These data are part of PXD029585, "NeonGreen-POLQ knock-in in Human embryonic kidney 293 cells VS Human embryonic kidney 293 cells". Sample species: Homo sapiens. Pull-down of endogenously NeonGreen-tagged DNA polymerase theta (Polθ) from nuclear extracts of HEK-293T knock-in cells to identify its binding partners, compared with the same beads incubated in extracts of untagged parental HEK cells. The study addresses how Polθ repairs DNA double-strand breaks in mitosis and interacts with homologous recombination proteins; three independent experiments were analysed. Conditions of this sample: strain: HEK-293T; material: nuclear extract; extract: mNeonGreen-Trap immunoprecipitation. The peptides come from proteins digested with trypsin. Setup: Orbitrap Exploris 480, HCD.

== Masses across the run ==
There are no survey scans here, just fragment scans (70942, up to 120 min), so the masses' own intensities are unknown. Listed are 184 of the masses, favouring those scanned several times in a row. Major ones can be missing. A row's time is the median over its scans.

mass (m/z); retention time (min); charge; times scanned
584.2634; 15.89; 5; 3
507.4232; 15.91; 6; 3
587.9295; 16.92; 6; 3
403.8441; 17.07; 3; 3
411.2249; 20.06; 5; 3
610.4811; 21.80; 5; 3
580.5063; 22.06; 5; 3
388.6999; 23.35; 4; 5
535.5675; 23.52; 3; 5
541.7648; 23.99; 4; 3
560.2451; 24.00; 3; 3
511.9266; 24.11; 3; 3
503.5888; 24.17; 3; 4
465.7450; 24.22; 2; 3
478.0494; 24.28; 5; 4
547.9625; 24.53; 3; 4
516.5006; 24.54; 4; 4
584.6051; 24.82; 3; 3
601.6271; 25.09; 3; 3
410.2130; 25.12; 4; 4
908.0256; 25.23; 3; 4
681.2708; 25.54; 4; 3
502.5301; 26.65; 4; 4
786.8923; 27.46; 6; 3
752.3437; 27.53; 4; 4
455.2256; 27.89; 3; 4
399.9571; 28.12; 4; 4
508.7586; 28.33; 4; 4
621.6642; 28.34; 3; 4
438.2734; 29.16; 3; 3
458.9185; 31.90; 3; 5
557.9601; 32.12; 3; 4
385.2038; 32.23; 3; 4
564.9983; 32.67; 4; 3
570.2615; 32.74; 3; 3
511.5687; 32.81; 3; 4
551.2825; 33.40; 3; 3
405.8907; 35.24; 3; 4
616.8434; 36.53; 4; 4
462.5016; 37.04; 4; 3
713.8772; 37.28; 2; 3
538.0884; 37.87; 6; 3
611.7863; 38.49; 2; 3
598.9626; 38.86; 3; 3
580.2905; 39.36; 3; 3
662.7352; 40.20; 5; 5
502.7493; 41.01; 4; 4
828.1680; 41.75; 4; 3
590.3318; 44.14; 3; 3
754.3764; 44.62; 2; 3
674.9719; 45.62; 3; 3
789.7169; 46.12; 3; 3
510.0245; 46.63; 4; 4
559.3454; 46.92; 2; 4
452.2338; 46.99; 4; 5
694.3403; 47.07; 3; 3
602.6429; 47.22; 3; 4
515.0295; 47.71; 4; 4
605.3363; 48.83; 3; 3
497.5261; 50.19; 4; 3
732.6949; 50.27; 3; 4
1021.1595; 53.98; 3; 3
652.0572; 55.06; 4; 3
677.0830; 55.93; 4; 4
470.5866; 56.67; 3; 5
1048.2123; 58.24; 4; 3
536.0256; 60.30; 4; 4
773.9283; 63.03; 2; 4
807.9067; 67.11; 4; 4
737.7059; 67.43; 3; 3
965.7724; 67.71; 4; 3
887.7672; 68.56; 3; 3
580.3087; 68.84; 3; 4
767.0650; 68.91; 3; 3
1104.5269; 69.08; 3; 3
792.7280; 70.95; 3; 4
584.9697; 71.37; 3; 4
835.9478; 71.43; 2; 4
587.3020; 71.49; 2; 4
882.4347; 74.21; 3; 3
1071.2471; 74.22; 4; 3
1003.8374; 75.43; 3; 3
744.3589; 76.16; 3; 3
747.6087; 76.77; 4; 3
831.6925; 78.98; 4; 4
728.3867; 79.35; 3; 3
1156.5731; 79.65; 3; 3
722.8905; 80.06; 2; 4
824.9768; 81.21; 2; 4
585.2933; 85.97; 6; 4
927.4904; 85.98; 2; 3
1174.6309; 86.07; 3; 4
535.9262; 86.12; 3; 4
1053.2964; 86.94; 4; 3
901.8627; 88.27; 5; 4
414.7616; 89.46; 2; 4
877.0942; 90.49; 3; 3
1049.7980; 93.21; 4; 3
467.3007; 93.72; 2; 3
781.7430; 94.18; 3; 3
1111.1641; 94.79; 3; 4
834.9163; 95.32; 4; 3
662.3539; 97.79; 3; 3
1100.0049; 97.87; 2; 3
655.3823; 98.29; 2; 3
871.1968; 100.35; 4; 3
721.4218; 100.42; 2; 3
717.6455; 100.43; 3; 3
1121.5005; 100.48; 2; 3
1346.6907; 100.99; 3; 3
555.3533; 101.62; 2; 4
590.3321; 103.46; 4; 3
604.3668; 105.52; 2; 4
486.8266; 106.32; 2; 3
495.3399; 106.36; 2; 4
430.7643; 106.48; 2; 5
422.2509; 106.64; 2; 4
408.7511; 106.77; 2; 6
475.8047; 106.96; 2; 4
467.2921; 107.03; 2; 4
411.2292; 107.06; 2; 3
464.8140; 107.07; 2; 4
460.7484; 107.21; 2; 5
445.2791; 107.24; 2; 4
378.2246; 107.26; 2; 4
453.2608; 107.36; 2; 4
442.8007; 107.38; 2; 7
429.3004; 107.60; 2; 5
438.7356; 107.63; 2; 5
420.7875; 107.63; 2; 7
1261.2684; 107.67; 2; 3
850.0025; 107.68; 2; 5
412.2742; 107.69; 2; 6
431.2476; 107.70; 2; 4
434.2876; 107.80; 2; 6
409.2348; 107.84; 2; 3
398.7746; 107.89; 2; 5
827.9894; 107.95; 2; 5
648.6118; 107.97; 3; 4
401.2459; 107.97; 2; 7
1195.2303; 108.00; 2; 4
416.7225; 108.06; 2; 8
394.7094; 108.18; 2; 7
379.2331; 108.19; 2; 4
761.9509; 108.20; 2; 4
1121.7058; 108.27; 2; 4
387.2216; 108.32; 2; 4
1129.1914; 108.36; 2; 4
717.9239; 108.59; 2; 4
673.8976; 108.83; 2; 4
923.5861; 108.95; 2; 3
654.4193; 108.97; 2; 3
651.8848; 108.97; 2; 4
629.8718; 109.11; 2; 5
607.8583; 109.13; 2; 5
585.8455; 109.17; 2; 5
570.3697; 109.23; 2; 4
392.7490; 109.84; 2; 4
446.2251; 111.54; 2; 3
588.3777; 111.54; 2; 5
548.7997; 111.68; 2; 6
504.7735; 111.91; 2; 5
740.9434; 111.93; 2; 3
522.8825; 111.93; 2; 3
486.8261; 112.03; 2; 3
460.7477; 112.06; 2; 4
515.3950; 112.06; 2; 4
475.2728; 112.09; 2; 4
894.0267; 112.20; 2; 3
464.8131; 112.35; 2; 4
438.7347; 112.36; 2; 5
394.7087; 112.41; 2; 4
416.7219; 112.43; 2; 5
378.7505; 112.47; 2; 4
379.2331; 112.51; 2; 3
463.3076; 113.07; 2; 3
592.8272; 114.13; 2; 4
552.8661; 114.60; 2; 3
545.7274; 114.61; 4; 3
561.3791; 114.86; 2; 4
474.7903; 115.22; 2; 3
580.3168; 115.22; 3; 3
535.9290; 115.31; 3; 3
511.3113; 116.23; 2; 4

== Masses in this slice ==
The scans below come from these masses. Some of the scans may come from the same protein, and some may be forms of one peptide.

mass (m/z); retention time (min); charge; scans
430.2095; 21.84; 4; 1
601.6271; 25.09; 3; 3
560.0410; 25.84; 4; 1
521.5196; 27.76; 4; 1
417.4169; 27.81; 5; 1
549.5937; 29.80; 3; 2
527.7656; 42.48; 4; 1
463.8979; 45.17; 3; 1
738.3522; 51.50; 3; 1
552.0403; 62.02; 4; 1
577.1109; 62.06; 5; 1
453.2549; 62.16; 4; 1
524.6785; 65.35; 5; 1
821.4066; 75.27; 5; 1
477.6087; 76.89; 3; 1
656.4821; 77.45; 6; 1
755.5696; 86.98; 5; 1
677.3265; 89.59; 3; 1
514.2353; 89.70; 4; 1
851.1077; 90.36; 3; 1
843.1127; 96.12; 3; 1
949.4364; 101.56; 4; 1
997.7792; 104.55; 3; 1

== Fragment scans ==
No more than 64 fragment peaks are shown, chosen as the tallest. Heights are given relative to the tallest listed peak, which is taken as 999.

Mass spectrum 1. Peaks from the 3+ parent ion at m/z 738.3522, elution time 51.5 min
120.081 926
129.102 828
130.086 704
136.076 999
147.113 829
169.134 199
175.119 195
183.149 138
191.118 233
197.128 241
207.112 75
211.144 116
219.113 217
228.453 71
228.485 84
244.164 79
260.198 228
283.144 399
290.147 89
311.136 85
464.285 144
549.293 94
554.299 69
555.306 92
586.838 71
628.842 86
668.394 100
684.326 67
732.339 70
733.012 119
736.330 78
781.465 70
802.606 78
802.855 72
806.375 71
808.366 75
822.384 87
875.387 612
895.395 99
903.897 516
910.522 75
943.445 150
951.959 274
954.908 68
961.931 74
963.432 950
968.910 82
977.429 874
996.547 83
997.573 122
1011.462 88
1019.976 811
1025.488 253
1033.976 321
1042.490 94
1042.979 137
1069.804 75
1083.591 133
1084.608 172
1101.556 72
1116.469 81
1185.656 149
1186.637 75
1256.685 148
Potential peptides:
1) YFNNERYEAQRYDGFLK, almost certain, 99%
Protein: Iron-sulfur clusters transporter ABCB7, mitochondrial (ABCB7, O75027)
Explained peaks:
- 136.076: Imm-Y
- 120.081: Imm-F
- 977.429: b(15)++
- 147.113: y(1)+
- 129.102: y(1)-H2O+
- 130.086: y(1)-NH3+
- 875.387: b(13)++
- 903.897: b(14)++
- 283.144: a(2)+
- 1033.976: b(16)++
- 951.959: y(15)++
- 1025.488: y(16)++
- 260.198: y(2)+
- 943.445: y(15)-NH3++
- 464.285: y(4)+
- 895.395: b(14)-NH3++
- 549.293: y(9)++
- 311.136: b(2)+
- 968.910: b(15)-NH3++
- 1116.469: b(8)+
- 736.330: b(11)++
- 732.339: precursor-H2O+++

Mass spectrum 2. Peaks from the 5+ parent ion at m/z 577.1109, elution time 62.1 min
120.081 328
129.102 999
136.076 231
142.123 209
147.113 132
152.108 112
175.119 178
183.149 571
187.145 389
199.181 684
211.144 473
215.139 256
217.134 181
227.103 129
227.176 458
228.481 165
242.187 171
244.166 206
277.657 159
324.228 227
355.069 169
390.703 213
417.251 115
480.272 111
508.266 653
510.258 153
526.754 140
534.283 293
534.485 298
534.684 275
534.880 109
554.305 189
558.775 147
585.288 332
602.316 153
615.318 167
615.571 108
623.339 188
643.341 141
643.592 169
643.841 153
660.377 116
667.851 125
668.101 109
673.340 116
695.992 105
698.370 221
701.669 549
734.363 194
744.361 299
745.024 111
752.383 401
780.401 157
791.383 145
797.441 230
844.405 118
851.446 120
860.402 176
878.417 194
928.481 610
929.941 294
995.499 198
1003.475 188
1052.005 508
Potential peptides:
1) LTPLILKPFGNSISRYN[Deamidated]GEPEHIER, more likely than not, 75%
2) anything else, less likely, 25%
Protein: Delta(14)-sterol reductase LBR (LBR, Q14739), if the peptide is right
Explained peaks:
- 701.669: y(18)+++
- 1052.005: y(18)++
- 187.145: a(2)+
- 120.081: Imm-F
- 534.485: y(23)^5 M+1
- 929.941: y(16)++
- 534.283: y(23)^5
- 534.684: y(23)^5 M+2
- 215.139: b(2)+
- 136.076: Imm-Y
- 324.228: int. PLI
- 390.703: y(6)++
- 554.305: y(4)+
- 1003.475: y(17)++
- 175.119: y(1)+
- 277.657: y(4)++
- 780.401: y(6)+
- 844.405: y(14)++
- 417.251: y(3)+
- 534.880: y(23)^5 M+3

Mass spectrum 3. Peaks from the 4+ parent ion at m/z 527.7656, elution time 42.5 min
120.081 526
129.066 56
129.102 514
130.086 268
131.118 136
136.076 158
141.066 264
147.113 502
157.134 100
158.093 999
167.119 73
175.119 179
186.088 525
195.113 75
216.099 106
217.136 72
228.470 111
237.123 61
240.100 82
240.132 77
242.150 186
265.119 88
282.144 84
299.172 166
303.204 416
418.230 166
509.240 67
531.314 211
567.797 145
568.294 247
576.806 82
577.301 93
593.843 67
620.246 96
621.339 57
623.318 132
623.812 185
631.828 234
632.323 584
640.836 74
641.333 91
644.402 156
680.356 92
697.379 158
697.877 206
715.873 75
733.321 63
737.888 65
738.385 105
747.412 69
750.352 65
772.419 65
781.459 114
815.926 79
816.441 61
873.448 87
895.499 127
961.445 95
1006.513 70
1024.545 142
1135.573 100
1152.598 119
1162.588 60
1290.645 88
Potential peptides:
1) SQFDSLEDHQKETFLKR, highly likely, 90%
Protein: DnaJ homolog subfamily C member 25 (DNAJC25, Q9H1X3)
Explained peaks:
- 158.093: y(1)-NH3+
- 120.081: Imm-F
- 175.119: y(1)+
- 216.099: b(2)+
- 873.448: y(14)++
- 815.926: y(13)++
- 715.873: y(11)++
- 593.843: y(9)++
- 772.419: y(12)++
Likely co-fragmented peptide: NALQQENHIIDGVK [z=3] - y(1)+ 147.113, b(2)+ 186.088, b(3)+ 299.172, y(3)+ 303.204, y(4)+ 418.230, y(5)+ 531.314, y(6)+ 644.402, y(7)+ 781.459, y(8)+ 895.499, y(9)+ 1024.545, y(10)+ 1152.598

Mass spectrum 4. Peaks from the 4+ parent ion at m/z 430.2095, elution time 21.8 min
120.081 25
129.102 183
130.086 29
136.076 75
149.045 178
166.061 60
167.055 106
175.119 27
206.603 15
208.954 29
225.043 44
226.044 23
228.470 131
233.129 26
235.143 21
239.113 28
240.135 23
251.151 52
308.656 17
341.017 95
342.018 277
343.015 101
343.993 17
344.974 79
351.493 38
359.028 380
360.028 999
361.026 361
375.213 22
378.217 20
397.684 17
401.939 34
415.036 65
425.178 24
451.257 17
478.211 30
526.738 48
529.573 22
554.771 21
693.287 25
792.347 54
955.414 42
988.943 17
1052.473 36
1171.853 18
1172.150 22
Potential peptides:
1) IHTGEKPYPCKECGR, highly likely, 90%
Protein: DNA-binding protein REPIN1 (REPIN1, Q9BWE0)
Explained peaks:
- 136.076: Imm-Y
- 792.347: y(7)+
- 251.151: b(2)+
- 526.738: y(9)++
- 955.414: y(8)+
- 351.493: y(9)+++
- 1052.473: y(9)+
- 401.939: y(14)++++
- 478.211: y(8)++
- 175.119: y(1)+
- 554.771: b(10)-H2O++

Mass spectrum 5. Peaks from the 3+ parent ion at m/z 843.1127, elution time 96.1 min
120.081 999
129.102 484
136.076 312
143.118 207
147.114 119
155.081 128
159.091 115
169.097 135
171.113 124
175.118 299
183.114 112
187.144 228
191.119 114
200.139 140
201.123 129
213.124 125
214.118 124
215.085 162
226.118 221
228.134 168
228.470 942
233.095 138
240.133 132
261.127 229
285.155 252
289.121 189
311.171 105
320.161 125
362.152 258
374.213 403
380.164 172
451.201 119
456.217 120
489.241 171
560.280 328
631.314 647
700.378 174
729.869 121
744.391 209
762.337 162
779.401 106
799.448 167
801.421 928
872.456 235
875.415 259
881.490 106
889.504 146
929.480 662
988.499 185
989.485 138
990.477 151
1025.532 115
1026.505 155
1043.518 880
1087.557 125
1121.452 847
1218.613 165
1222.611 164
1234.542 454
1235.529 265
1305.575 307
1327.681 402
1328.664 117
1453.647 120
Potential peptides: not identified

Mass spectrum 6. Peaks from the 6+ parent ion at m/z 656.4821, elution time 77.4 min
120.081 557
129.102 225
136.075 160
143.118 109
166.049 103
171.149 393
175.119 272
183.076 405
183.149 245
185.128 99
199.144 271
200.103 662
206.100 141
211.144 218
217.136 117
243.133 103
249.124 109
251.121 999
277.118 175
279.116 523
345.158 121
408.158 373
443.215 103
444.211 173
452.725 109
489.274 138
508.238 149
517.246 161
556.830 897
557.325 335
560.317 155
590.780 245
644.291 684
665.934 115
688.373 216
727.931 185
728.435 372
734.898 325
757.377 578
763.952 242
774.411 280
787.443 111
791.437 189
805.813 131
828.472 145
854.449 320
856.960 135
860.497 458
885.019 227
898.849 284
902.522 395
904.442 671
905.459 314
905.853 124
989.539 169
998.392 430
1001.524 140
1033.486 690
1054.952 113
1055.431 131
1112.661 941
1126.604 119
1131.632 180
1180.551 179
Potential peptides: no reliable match

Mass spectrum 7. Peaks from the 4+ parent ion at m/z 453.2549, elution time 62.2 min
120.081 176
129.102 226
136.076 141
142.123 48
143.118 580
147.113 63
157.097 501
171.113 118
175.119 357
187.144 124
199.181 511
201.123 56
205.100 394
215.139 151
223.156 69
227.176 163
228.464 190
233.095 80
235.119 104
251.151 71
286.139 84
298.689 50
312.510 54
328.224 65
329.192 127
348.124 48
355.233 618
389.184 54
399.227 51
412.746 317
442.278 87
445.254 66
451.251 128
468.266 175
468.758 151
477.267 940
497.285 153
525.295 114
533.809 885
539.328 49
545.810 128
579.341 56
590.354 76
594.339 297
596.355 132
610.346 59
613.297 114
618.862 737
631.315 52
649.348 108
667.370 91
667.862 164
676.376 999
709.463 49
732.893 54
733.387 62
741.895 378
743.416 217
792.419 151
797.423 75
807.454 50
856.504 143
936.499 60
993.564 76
Potential peptides:
1) ILTMDGLIEDIKHRR, almost certain, 99%
Protein: Small ribosomal subunit protein bS21m (MRPS21, P82921)
Explained peaks:
- 676.376: y(11)++
- 477.267: y(7)++
- 533.809: y(8)++
- 618.862: y(10)++
- 355.233: y(5)++
- 199.181: a(2)+
- 205.100: int. TM-CO
- 741.895: y(12)++
- 175.119: y(1)+
- 412.746: y(6)++
- 468.266: y(7)-H2O++
- 667.862: y(11)-NH3++
- 227.176: b(2)+
- 215.139: int. LT
- 468.758: y(7)-NH3++
- 792.419: y(13)++
- 451.251: y(11)+++
- 187.144: int. LT-CO
- 525.295: y(8)-NH3++
- 613.297: b(6)-H2O+
- 667.370: y(11)-H2O++
- 286.139: int. DGL
- 233.095: int. TM
- 590.354: y(9)++
- 328.224: b(3)+
- 733.387: y(12)-NH3++
- 936.499: y(7)-NH3+
- 610.346: y(10)-NH3++
- 579.341: y(4)-NH3+
- 732.893: y(12)-H2O++
- 631.315: b(6)+
- 399.227: int. DGLI
- 298.689: y(4)++
- 807.454: y(6)-NH3+
- 709.463: y(5)+
- 348.124: int. TMD
Likely co-fragmented peptide: GLPPHLFGPLGPR [z=3] - b(2)+ 171.113, y(3)+ 329.192, y(4)+ 442.278, y(5)+ 539.328, y(6)+ 596.355, y(7)+ 743.416, y(8)+ 856.504, y(9)+ 993.564

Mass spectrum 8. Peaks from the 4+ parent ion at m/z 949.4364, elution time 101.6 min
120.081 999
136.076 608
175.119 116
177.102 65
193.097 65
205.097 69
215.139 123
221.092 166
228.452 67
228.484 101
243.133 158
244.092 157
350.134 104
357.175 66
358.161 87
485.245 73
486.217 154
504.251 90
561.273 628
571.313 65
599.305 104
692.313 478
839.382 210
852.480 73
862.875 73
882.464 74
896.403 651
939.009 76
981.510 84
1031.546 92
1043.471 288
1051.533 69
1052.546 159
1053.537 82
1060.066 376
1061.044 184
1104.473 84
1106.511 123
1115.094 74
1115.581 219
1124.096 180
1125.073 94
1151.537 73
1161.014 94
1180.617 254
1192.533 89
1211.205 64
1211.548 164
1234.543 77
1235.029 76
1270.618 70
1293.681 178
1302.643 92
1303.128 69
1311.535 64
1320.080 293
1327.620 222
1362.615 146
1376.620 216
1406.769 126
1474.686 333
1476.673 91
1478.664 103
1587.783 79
Potential peptides:
1) YGEQGLREGSGGGGGMDDIFSHIFGGGLFGFMGNQSR, almost certain, 99%
Protein: DnaJ homolog subfamily A member 2 (DNAJA2, O60884)
Explained peaks:
- 120.081: Imm-F
- 896.403: y(8)+
- 561.273: y(5)+
- 136.076: Imm-Y
- 692.313: y(6)+
- 1474.686: y(14)+
- 1320.080: b(27)++
- 1043.471: y(9)+
- 1327.620: y(13)+
- 1376.620: b(28)++
- 839.382: y(7)+
- 221.092: b(2)+
- 1106.511: y(33)+++
- 175.119: y(1)+
- 350.134: b(3)+
- 1478.664: b(30)++
- 1161.014: b(23)++
- 504.251: y(4)+
- 1104.473: b(22)++
- 1587.783: y(15)+
- 1234.543: b(24)++
- 1151.537: y(21)++
- 205.097: int. FG
- 193.097: a(2)+
- 177.102: int. FG-CO
Likely co-fragmented peptide: LEDQLQGGQLEEVILQAEHELNLAR [z=3] - b(2)+ 243.133, b(3)+ 358.161, b(4)+ 486.217, b(5)+ 599.305, y(8)+ 981.510, y(9)+ 1052.546, y(11)+ 1293.681, y(12)+ 1406.769

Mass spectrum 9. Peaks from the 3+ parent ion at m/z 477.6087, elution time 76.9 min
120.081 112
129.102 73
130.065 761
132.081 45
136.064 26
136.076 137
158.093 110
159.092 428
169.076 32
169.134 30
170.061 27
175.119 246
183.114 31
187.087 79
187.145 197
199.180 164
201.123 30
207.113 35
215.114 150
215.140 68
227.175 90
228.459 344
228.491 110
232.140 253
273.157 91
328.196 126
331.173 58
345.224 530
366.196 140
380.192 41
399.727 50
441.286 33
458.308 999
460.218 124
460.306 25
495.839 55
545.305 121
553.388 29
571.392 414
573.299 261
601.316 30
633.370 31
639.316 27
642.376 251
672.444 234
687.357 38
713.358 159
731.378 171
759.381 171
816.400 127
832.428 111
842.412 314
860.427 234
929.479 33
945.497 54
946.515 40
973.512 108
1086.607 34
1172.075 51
Potential peptides:
1) SSRELWTILLGR, almost certain, 99%
Protein: Nucleoporin NUP188 (NUP188, Q5SRE5)
Explained peaks:
- 458.308: y(4)+
- 345.224: y(3)+
- 159.092: Imm-W
- 571.392: y(5)+
- 842.412: b(7)-H2O+
- 573.299: b(5)+
- 232.140: y(2)+
- 175.119: y(1)+
- 672.444: y(6)+
- 860.427: b(7)+
- 187.145: int. TI-CO
- 759.381: b(6)+
- 199.180: int. IL-CO
- 215.114: y(2)-NH3+
- 328.196: y(3)-NH3+
- 460.218: b(4)+
- 545.305: a(5)+
- 832.428: a(7)+
- 158.093: y(1)-NH3+
- 973.512: b(8)+
- 227.175: int. IL
- 215.140: int. TI
- 331.173: b(3)+
- 380.192: b(6)++
- 1086.607: b(9)+
- 441.286: y(4)-NH3+

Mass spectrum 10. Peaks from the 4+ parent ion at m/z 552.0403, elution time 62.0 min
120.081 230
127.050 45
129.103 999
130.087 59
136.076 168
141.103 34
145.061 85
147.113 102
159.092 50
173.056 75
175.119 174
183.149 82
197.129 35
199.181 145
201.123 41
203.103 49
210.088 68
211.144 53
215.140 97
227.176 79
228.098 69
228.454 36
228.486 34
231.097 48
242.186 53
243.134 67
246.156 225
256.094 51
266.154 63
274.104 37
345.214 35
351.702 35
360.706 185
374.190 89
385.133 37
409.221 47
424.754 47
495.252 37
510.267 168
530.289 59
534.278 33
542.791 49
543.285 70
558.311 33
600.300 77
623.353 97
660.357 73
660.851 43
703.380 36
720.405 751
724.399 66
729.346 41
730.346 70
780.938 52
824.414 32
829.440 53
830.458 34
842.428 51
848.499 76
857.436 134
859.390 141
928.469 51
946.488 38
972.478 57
Potential peptides:
1) DGTELELKENDIKPLTSFR, almost certain, 99%
Protein: Delta(14)-sterol reductase LBR (LBR, Q14739)
Explained peaks:
- 720.405: y(6)+
- 120.081: Imm-F
- 360.706: y(6)++
- 175.119: y(1)+
- 510.267: y(4)+
- 623.353: y(5)+
- 145.061: a(2)+
- 848.499: y(7)+
- 173.056: b(2)+
- 660.357: y(11)++
- 724.399: y(12)++
- 780.938: y(13)++
- 256.094: b(3)-H2O+
- 409.221: y(3)+
- 424.754: y(7)++
- 385.133: b(4)-H2O+
- 274.104: b(3)+
- 703.380: y(6)-NH3+
- 351.702: y(6)-H2O++

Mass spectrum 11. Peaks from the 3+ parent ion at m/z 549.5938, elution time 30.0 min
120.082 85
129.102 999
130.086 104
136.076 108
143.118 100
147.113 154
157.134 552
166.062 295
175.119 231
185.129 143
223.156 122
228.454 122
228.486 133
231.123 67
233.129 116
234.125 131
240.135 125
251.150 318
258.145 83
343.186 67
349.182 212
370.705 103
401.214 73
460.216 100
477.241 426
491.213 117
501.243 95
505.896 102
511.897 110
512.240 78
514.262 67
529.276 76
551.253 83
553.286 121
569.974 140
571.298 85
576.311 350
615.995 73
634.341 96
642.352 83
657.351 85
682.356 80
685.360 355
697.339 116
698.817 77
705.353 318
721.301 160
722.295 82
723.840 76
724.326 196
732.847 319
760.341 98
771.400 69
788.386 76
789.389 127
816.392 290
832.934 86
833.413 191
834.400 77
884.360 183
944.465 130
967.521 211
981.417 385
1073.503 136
Potential peptides:
1) IHTGEKPYVCPDCGK, highly likely, 90%
Protein: DNA-binding protein REPIN1 (REPIN1, Q9BWE0)
Explained peaks:
- 129.102: y(1)-H2O+
- 981.417: y(9)+
- 251.150: b(2)+
- 884.360: y(8)+
- 721.301: y(7)+
- 147.113: y(1)+
- 223.156: a(2)+
- 491.213: y(9)++
- 511.897: y(14)+++
- 136.076: Imm-Y
- 130.086: y(1)-NH3+
- 698.817: y(13)++

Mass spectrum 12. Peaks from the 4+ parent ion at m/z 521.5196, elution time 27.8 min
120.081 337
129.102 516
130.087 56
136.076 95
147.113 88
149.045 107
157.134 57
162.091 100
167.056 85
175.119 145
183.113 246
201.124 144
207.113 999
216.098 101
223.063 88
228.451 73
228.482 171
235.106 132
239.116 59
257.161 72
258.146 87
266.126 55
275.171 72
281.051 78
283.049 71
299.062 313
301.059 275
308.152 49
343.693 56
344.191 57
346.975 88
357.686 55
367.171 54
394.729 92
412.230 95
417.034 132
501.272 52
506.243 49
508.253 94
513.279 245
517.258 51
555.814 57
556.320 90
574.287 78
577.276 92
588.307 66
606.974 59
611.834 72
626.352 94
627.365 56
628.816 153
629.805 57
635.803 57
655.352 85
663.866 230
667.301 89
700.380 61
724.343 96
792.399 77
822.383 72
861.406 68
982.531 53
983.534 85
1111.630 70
Potential peptides:
1) HKPHDVISHEDGTLWRR, highly likely, 90%
Protein: Nucleoporin NUP188 (NUP188, Q5SRE5)
Explained peaks:
- 628.816: y(10)++
- 175.119: y(1)+
- 508.253: y(8)-NH3++
- 394.729: y(6)++
- 574.287: y(14)+++
- 792.399: y(13)++
- 357.686: b(6)++
- 517.258: precursor-NH3++++
- 308.152: b(5)++

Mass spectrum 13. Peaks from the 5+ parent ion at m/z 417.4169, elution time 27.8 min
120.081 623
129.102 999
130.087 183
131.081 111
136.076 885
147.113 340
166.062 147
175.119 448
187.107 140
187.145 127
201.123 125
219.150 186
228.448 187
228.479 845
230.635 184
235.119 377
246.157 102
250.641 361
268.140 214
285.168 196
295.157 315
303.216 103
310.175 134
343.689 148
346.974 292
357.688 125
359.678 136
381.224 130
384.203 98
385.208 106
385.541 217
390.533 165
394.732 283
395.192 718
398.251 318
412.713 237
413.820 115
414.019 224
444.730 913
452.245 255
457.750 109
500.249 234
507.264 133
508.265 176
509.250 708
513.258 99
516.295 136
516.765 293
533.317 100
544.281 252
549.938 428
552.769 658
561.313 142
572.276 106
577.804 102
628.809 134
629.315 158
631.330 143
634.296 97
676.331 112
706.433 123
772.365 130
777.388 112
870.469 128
The same neutral mass as scan 12, in a different charge state and at about the same time. Shared peaks include scan 12's b(6)++, y(1)+, y(6)++ and y(10)++.
Potential peptides:
1) HKPHDVISHEDGTLWRR, almost certain, 99%
Protein: Nucleoporin NUP188 (NUP188, Q5SRE5)
Explained peaks:
- 175.119: y(1)+
- 250.641: b(4)++
- 516.765: y(8)++
- 394.732: y(6)++
- 452.245: y(7)++
- 414.019: precursor-H2O^5 M+1
- 390.533: y(9)+++
- 629.315: y(10)++ M+1
- 628.809: y(10)++
- 357.688: b(6)++
- 413.820: precursor-H2O^5
- 457.750: b(8)++

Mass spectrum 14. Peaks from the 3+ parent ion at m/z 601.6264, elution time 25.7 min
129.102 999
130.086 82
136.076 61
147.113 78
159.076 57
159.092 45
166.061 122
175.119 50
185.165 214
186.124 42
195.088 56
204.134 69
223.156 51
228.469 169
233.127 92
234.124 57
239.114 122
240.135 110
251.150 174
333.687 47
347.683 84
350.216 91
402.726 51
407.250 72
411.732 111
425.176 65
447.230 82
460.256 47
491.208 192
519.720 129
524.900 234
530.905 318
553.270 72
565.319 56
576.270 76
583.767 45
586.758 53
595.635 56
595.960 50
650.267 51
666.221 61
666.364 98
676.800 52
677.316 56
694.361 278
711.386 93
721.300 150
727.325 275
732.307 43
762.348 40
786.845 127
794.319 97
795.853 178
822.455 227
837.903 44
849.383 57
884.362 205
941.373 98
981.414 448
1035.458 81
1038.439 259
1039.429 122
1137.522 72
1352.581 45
Compared with scan 11, this peptide measures about 156.10 Da heavier. The peaks in common include scan 11's y(1)+, y(7)+, y(8)+, y(9)+ and y(9)++. Shifted by that mass: that scan's b(2)+ to 407.250 (b(3)+ here).
Potential peptides:
1) RIHTGEKPYVCPDCGK, almost certain, 99%
Protein: DNA-binding protein REPIN1 (REPIN1, Q9BWE0)
Explained peaks:
- 129.102: y(1)-H2O+
- 981.414: y(9)+
- 694.361: b(6)+
- 822.455: b(7)+
- 884.362: y(8)+
- 491.208: y(9)++
- 721.300: y(7)+
- 411.732: b(7)++
- 666.364: a(6)+
- 347.683: b(6)++
- 130.086: y(1)-NH3+
- 147.113: y(1)+
- 407.250: b(3)+
- 204.134: y(2)+
- 425.176: int. HTGE
- 136.076: Imm-Y
- 565.319: b(5)+
- 402.726: b(7)-H2O++
- 460.256: b(8)++
- 186.124: y(2)-H2O+
Likely co-fragmented peptide: IHGDKNVQNPEHGESWESQGR [z=4] - y(1)+ 175.119, b(2)+ 251.150, y(4)+ 447.230, y(5)+ 576.270, y(6)+ 762.348, y(7)+ 849.383

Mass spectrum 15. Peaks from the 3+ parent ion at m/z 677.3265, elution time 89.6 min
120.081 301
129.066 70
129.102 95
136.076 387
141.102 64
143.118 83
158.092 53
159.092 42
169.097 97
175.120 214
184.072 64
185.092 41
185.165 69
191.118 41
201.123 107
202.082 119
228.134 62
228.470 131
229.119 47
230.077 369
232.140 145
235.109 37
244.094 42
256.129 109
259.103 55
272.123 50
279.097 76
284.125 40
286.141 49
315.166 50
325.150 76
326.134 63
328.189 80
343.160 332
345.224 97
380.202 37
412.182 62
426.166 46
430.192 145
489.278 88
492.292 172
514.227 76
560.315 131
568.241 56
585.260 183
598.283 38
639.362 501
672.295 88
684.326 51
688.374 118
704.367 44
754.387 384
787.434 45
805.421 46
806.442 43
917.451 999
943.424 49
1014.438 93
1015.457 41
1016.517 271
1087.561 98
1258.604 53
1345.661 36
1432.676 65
Potential peptides:
1) NDLSPASSGNAVYDFFIGR, almost certain, 99%
Protein: Delta(14)-sterol reductase LBR (LBR, Q14739)
Explained peaks:
- 917.451: y(7)+
- 639.362: y(5)+
- 136.076: Imm-Y
- 754.387: y(6)+
- 230.077: b(2)+
- 343.160: b(3)+
- 120.081: Imm-F
- 1016.517: y(8)+
- 175.120: y(1)+
- 492.292: y(4)+
- 430.192: b(4)+
- 232.140: y(2)+
- 202.082: a(2)+
- 256.129: int. SPA
- 201.123: int. LS
- 1087.561: y(9)+
- 169.097: int. PA
- 345.224: y(3)+
- 1014.438: b(11)+
- 514.227: int. PASSGN
- 325.150: b(3)-H2O+
- 279.097: int. YD
- 1432.676: y(13)+
- 141.102: int. PA-CO
- 326.134: b(3)-NH3+
- 412.182: b(4)-H2O+
- 259.103: int. SGN
- 158.092: y(1)-NH3+
- 315.166: a(3)+
- 229.119: int. DL
- 426.166: int. YDF
- 185.092: int. SP
- 598.283: b(6)+
- 1345.661: y(12)+

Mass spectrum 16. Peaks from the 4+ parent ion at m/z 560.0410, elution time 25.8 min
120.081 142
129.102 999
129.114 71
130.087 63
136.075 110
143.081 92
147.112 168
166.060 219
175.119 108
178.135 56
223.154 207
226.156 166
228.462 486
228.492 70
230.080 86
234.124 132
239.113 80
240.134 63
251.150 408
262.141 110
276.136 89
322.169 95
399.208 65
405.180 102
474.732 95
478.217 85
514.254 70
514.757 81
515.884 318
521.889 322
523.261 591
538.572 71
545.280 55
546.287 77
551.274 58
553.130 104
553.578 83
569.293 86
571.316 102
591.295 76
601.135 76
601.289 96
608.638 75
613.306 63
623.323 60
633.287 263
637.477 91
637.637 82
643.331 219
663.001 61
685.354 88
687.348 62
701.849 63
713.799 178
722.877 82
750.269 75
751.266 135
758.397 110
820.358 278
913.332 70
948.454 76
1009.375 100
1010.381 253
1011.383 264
Potential peptides:
1) HLGGAGQGPRPLHSGTAPFHSR, highly likely, 90%
Protein: Alpha-(1,3)-fucosyltransferase 4 (FUT4, P22083)
Explained peaks:
- 251.150: b(2)+
- 643.331: y(5)+
- 223.154: a(2)+
- 120.081: Imm-F
- 175.119: y(1)+
- 571.316: b(12)++
- 322.169: y(5)++
- 722.877: y(13)-H2O++
- 129.114: Imm-R
- 399.208: y(3)+
- 663.001: y(20)+++
Likely co-fragmented peptide: M[Oxidation]KELDPKNDISEDK [z=3] - y(1)+ 147.112, y(2)+ 262.141, b(2)+ 276.136, b(3)+ 405.180, y(4)+ 478.217, y(5)+ 591.295, b(5)+ 633.287

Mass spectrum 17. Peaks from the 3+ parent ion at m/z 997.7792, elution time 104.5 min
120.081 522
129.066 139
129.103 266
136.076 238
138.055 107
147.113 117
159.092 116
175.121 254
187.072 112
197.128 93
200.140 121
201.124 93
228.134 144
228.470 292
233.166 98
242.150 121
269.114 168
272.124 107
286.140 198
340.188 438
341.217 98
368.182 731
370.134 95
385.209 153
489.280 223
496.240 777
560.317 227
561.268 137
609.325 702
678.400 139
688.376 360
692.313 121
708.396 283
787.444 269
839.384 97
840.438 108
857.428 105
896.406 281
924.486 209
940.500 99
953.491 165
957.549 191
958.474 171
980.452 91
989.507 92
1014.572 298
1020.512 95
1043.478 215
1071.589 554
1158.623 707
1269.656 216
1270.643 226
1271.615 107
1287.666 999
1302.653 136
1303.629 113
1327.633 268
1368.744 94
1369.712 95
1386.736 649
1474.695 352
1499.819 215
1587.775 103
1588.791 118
Compared with scan 8, the neutral mass is about 803.40 Da lighter. Shared peaks include scan 8's y(5)+, y(6)+, y(7)+, y(8)+, y(9)+, y(13)+, y(14)+ and y(15)+.
Potential peptides:
1) EGSGGGGGMDDIFSHIFGGGLFGFMGNQSR, highly likely, 90%
Protein: DnaJ homolog subfamily A member 2 (DNAJA2, O60884)
Explained peaks:
- 120.081: Imm-F
- 1474.695: y(14)+
- 896.406: y(8)+
- 1327.633: y(13)+
- 175.121: y(1)+
- 1043.478: y(9)+
- 561.268: y(5)+
- 692.313: y(6)+
- 1588.791: y(15)+ M+1
- 187.072: b(2)+
- 1587.775: y(15)+
- 839.384: y(7)+
- 370.134: b(5)-H2O+

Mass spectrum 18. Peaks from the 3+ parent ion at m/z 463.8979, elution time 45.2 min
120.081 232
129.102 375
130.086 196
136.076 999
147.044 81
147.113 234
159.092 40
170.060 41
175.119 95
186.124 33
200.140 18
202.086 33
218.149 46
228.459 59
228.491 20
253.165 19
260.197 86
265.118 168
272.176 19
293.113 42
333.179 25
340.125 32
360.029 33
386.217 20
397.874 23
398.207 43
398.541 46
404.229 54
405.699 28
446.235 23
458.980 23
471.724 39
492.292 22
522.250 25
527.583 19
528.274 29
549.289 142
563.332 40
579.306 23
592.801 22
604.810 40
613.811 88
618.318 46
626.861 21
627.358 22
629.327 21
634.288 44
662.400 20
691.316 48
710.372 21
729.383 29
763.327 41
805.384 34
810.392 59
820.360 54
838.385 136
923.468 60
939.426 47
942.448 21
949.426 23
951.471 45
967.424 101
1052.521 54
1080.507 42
Relative to scan 1, the neutral mass is about 823.36 Da lighter. Shared peaks include scan 1's y(1)+, y(2)+ and y(9)++. Moved by the same mass, divided by the ion's charge: that scan's b(8)+ to 293.113 (b(2)+ here), y(16)++ to 613.811 (y(10)++ here).
Potential peptides:
1) YEAQRYDGFLK, almost certain, 99%
Protein: Iron-sulfur clusters transporter ABCB7, mitochondrial (ABCB7, O75027)
Explained peaks:
- 136.076: Imm-Y
- 129.102: y(1)-H2O+
- 147.113: y(1)+
- 120.081: Imm-F
- 130.086: y(1)-NH3+
- 265.118: a(2)+
- 549.289: y(9)++
- 613.811: y(10)++
- 260.197: y(2)+
- 293.113: b(2)+
- 604.810: y(10)-H2O++

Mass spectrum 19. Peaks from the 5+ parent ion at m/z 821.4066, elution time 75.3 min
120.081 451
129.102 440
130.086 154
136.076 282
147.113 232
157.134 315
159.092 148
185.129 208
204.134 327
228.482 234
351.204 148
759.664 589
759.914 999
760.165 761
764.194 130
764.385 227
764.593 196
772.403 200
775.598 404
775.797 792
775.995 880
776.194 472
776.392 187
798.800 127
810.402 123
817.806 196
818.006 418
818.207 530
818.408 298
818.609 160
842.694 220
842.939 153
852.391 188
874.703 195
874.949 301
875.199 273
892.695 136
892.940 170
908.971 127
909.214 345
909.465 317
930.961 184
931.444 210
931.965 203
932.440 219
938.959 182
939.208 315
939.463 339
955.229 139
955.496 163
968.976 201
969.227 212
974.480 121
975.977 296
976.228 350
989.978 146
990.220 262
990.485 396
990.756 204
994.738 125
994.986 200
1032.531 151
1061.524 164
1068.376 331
Potential peptides:
1) GGDGPSHESEDFPRPLVTLPGRQPQQRPWWTGWFGK, about even, 60%
2) anything else, about even, 40%
Protein: Isoform 6 of Splicing factor 1 (SF1, Q15637-6) (or a close relative), if the peptide is right
Explained peaks:
- 775.995: y(33)^5 M+2
- 775.797: y(33)^5 M+1
- 818.207: precursor-NH3^5 M+1
- 776.194: y(33)^5 M+3
- 120.081: Imm-F
- 129.102: y(1)-H2O+
- 818.006: precursor-NH3^5
- 775.598: y(33)^5
- 1068.376: b(11)+
- 204.134: y(2)+
- 818.408: precursor-NH3^5 M+2
- 147.113: y(1)+
- 817.806: precursor-H2O^5
- 892.940: y(14)-NH3++
- 818.609: precursor-NH3^5 M+3
- 130.086: y(1)-NH3+
- 351.204: y(3)+
- 159.092: Imm-W

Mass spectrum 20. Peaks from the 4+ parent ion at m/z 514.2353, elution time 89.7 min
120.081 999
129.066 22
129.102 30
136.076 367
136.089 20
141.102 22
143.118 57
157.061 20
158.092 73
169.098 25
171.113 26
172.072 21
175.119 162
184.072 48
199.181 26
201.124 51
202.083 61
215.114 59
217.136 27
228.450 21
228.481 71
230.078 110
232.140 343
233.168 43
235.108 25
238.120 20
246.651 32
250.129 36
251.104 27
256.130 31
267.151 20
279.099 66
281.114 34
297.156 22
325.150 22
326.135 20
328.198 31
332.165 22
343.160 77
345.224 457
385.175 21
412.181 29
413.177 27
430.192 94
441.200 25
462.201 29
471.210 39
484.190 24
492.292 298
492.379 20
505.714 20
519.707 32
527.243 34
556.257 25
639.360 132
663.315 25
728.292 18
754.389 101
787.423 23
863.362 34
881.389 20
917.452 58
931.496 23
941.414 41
Compared with scan 15, this peptide measures about 23.95 Da heavier. Recurring here: that scan's b(2)+, b(3)+, b(4)+, y(1)+, y(2)+, y(3)+, y(4)+ and y(5)+. Moved by the same mass: scan 15's y(7)+ to 941.414.
Potential peptides:
1) NDLSPASSGNAVYDFFIGR and an aluminium ion in place of three protons (+23.958 Da), position not fixed by the fragments, highly likely, 90%
Protein: Delta(14)-sterol reductase LBR (LBR, Q14739)
Explained peaks:
- 120.081: Imm-F
- 345.224: y(3)+
- 136.076: Imm-Y
- 232.140: y(2)+
- 492.292: y(4)+
- 175.119: y(1)+
- 639.360: y(5)+
- 230.078: b(2)+
- 430.192: b(4)+
- 343.160: b(3)+
- 158.092: y(1)-NH3+
- 202.083: a(2)+
- 215.114: y(2)-NH3+
- 143.118: int. AV-CO
- 201.124: int. LS
- 941.414: y(7)+
- 471.210: y(7)++
- 527.243: b(5)+
- 246.651: y(4)++
- 328.198: y(3)-NH3+
- 256.130: int. SPA
- 462.201: y(7)-H2O++
- 412.181: b(4)-H2O+
- 171.113: int. AV
- 169.098: int. PA
- 556.257: y(9)++
- 141.102: int. PA-CO
- 325.150: b(3)-H2O+
- 172.072: int. GN
- 326.135: b(3)-NH3+
- 238.120: int. SPA-H2O

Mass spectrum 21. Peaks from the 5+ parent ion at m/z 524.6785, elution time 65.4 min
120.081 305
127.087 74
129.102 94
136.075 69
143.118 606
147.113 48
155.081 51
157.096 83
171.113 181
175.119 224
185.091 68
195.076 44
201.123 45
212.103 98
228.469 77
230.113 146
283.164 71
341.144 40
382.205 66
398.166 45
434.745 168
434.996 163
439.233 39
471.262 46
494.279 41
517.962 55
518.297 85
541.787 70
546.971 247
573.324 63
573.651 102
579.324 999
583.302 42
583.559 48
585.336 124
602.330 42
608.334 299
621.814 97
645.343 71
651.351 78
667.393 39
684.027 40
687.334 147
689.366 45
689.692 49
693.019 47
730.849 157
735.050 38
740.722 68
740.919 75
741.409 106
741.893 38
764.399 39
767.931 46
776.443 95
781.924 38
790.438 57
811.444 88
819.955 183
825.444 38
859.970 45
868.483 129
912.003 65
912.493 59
Potential peptides: no confident match

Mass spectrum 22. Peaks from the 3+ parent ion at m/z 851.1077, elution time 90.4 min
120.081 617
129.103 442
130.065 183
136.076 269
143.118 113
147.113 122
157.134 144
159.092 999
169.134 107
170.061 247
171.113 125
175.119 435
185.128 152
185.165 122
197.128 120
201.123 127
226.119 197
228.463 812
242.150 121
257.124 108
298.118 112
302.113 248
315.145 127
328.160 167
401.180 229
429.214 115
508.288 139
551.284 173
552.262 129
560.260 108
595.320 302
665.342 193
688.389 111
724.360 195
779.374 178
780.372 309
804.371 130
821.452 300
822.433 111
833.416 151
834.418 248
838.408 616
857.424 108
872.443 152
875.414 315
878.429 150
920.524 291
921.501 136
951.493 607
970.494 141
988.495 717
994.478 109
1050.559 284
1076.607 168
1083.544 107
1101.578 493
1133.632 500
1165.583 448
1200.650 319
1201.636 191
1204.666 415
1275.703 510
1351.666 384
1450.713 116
Potential peptides:
1) LASGSKDTDIIVWDVINESGLYR, almost certain, 99%
Protein: WD repeat-containing protein 3 (WDR3, Q9UNX4)
Explained peaks:
- 159.092: Imm-W
- 988.495: b(10)+
- 838.408: y(7)+
- 951.493: y(8)+
- 1101.578: b(11)+
- 1165.583: y(10)+
- 175.119: y(1)+
- 1351.666: y(11)+
- 1200.650: b(12)+
- 875.414: b(9)+
- 595.320: y(5)+
- 1050.559: y(9)+
- 136.076: Imm-Y
- 302.113: int. WD
- 401.180: int. VWD
- 724.360: y(6)+
- 185.128: b(2)+
- 157.134: a(2)+
- 970.494: b(10)-H2O+
- 508.288: y(4)+
- 171.113: int. GL
- 143.118: int. GL-CO

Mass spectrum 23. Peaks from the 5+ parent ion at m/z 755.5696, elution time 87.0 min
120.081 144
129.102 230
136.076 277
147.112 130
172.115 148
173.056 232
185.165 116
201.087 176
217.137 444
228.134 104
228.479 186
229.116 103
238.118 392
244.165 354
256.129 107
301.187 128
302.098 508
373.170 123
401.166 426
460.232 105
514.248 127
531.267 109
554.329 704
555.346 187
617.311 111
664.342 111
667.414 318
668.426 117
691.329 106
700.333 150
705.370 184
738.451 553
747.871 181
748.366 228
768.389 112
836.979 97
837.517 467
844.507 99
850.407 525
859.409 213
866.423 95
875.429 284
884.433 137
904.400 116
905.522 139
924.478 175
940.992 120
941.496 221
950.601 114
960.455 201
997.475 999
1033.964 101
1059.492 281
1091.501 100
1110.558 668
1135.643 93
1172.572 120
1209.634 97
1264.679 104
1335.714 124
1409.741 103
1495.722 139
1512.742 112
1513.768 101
Potential peptides: unidentified
Part of the spectrum fits: QTSAILQQHYGGDIPASVAELVALPGVGPK [z=4] - y(1)+ 147.112, y(2)+ 244.165, y(3)+ 301.187, y(6)+ 554.329, y(7)+ 667.414, y(8)+ 738.451, y(9)+ 837.517, y(10)+ 950.601, b(14)+ 1512.742

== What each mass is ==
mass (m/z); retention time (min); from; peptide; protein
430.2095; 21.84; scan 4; IHTGEKPYPCKECGR; REPIN1
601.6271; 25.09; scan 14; RIHTGEKPYVCPDCGK; REPIN1
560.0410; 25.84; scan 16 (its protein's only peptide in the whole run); HLGGAGQGPRPLHSGTAPFHSR; FUT4 (rests on one peptide)
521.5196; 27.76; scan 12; HKPHDVISHEDGTLWRR; NUP188
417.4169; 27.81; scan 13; HKPHDVISHEDGTLWRR; NUP188
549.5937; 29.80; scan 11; IHTGEKPYVCPDCGK; REPIN1
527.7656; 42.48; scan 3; SQFDSLEDHQKETFLKR; DNAJC25
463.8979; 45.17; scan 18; YEAQRYDGFLK; ABCB7
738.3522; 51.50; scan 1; YFNNERYEAQRYDGFLK; ABCB7
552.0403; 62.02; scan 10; DGTELELKENDIKPLTSFR; LBR
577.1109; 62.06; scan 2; LTPLILKPFGNSISRYN[Deamidated]GEPEHIER (uncertain); LBR, if the peptide is right
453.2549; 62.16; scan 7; ILTMDGLIEDIKHRR; MRPS21
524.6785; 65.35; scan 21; unknown; -
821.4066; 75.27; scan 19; GGDGPSHESEDFPRPLVTLPGRQPQQRPWWTGWFGK (uncertain); SF1 (or a close relative), if the peptide is right
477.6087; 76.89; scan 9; SSRELWTILLGR; NUP188
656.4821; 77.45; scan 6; unknown; -
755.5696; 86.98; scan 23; unknown; -
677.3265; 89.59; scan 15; NDLSPASSGNAVYDFFIGR; LBR
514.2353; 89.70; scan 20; NDLSPASSGNAVYDFFIGR with an aluminium ion in place of three protons (+23.958 Da) (unlocalised); LBR
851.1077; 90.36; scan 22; LASGSKDTDIIVWDVINESGLYR; WDR3
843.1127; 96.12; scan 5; unknown; -
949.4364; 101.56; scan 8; YGEQGLREGSGGGGGMDDIFSHIFGGGLFGFMGNQSR; DNAJA2
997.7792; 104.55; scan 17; EGSGGGGGMDDIFSHIFGGGLFGFMGNQSR; DNAJA2

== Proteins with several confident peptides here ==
- Scans 1 and 18: 2 peptides of Iron-sulfur clusters transporter ABCB7, mitochondrial (ABCB7, O75027). These scans cover residues 345-361 of its 752 residues.
- Scans 4, 11 and 14: 3 peptides of DNA-binding protein REPIN1 (REPIN1, Q9BWE0). These scans cover residues 285-299 and 479-494 of its 567 residues.
- Scans 8 and 17: 2 peptides of DnaJ homolog subfamily A member 2 (DNAJA2, O60884). These scans cover residues 69-105 of its 412 residues.
- Scans 9, 12 and 13: 2 peptides of Nucleoporin NUP188 (NUP188, Q5SRE5). These scans cover residues 12-23 and 480-496 of its 1749 residues.
- Scans 10, 15 and 20: 2 peptides of Delta(14)-sterol reductase LBR (LBR, Q14739). These scans cover residues 43-61 and 354-372 of its 615 residues. Scan 2 may belong here too.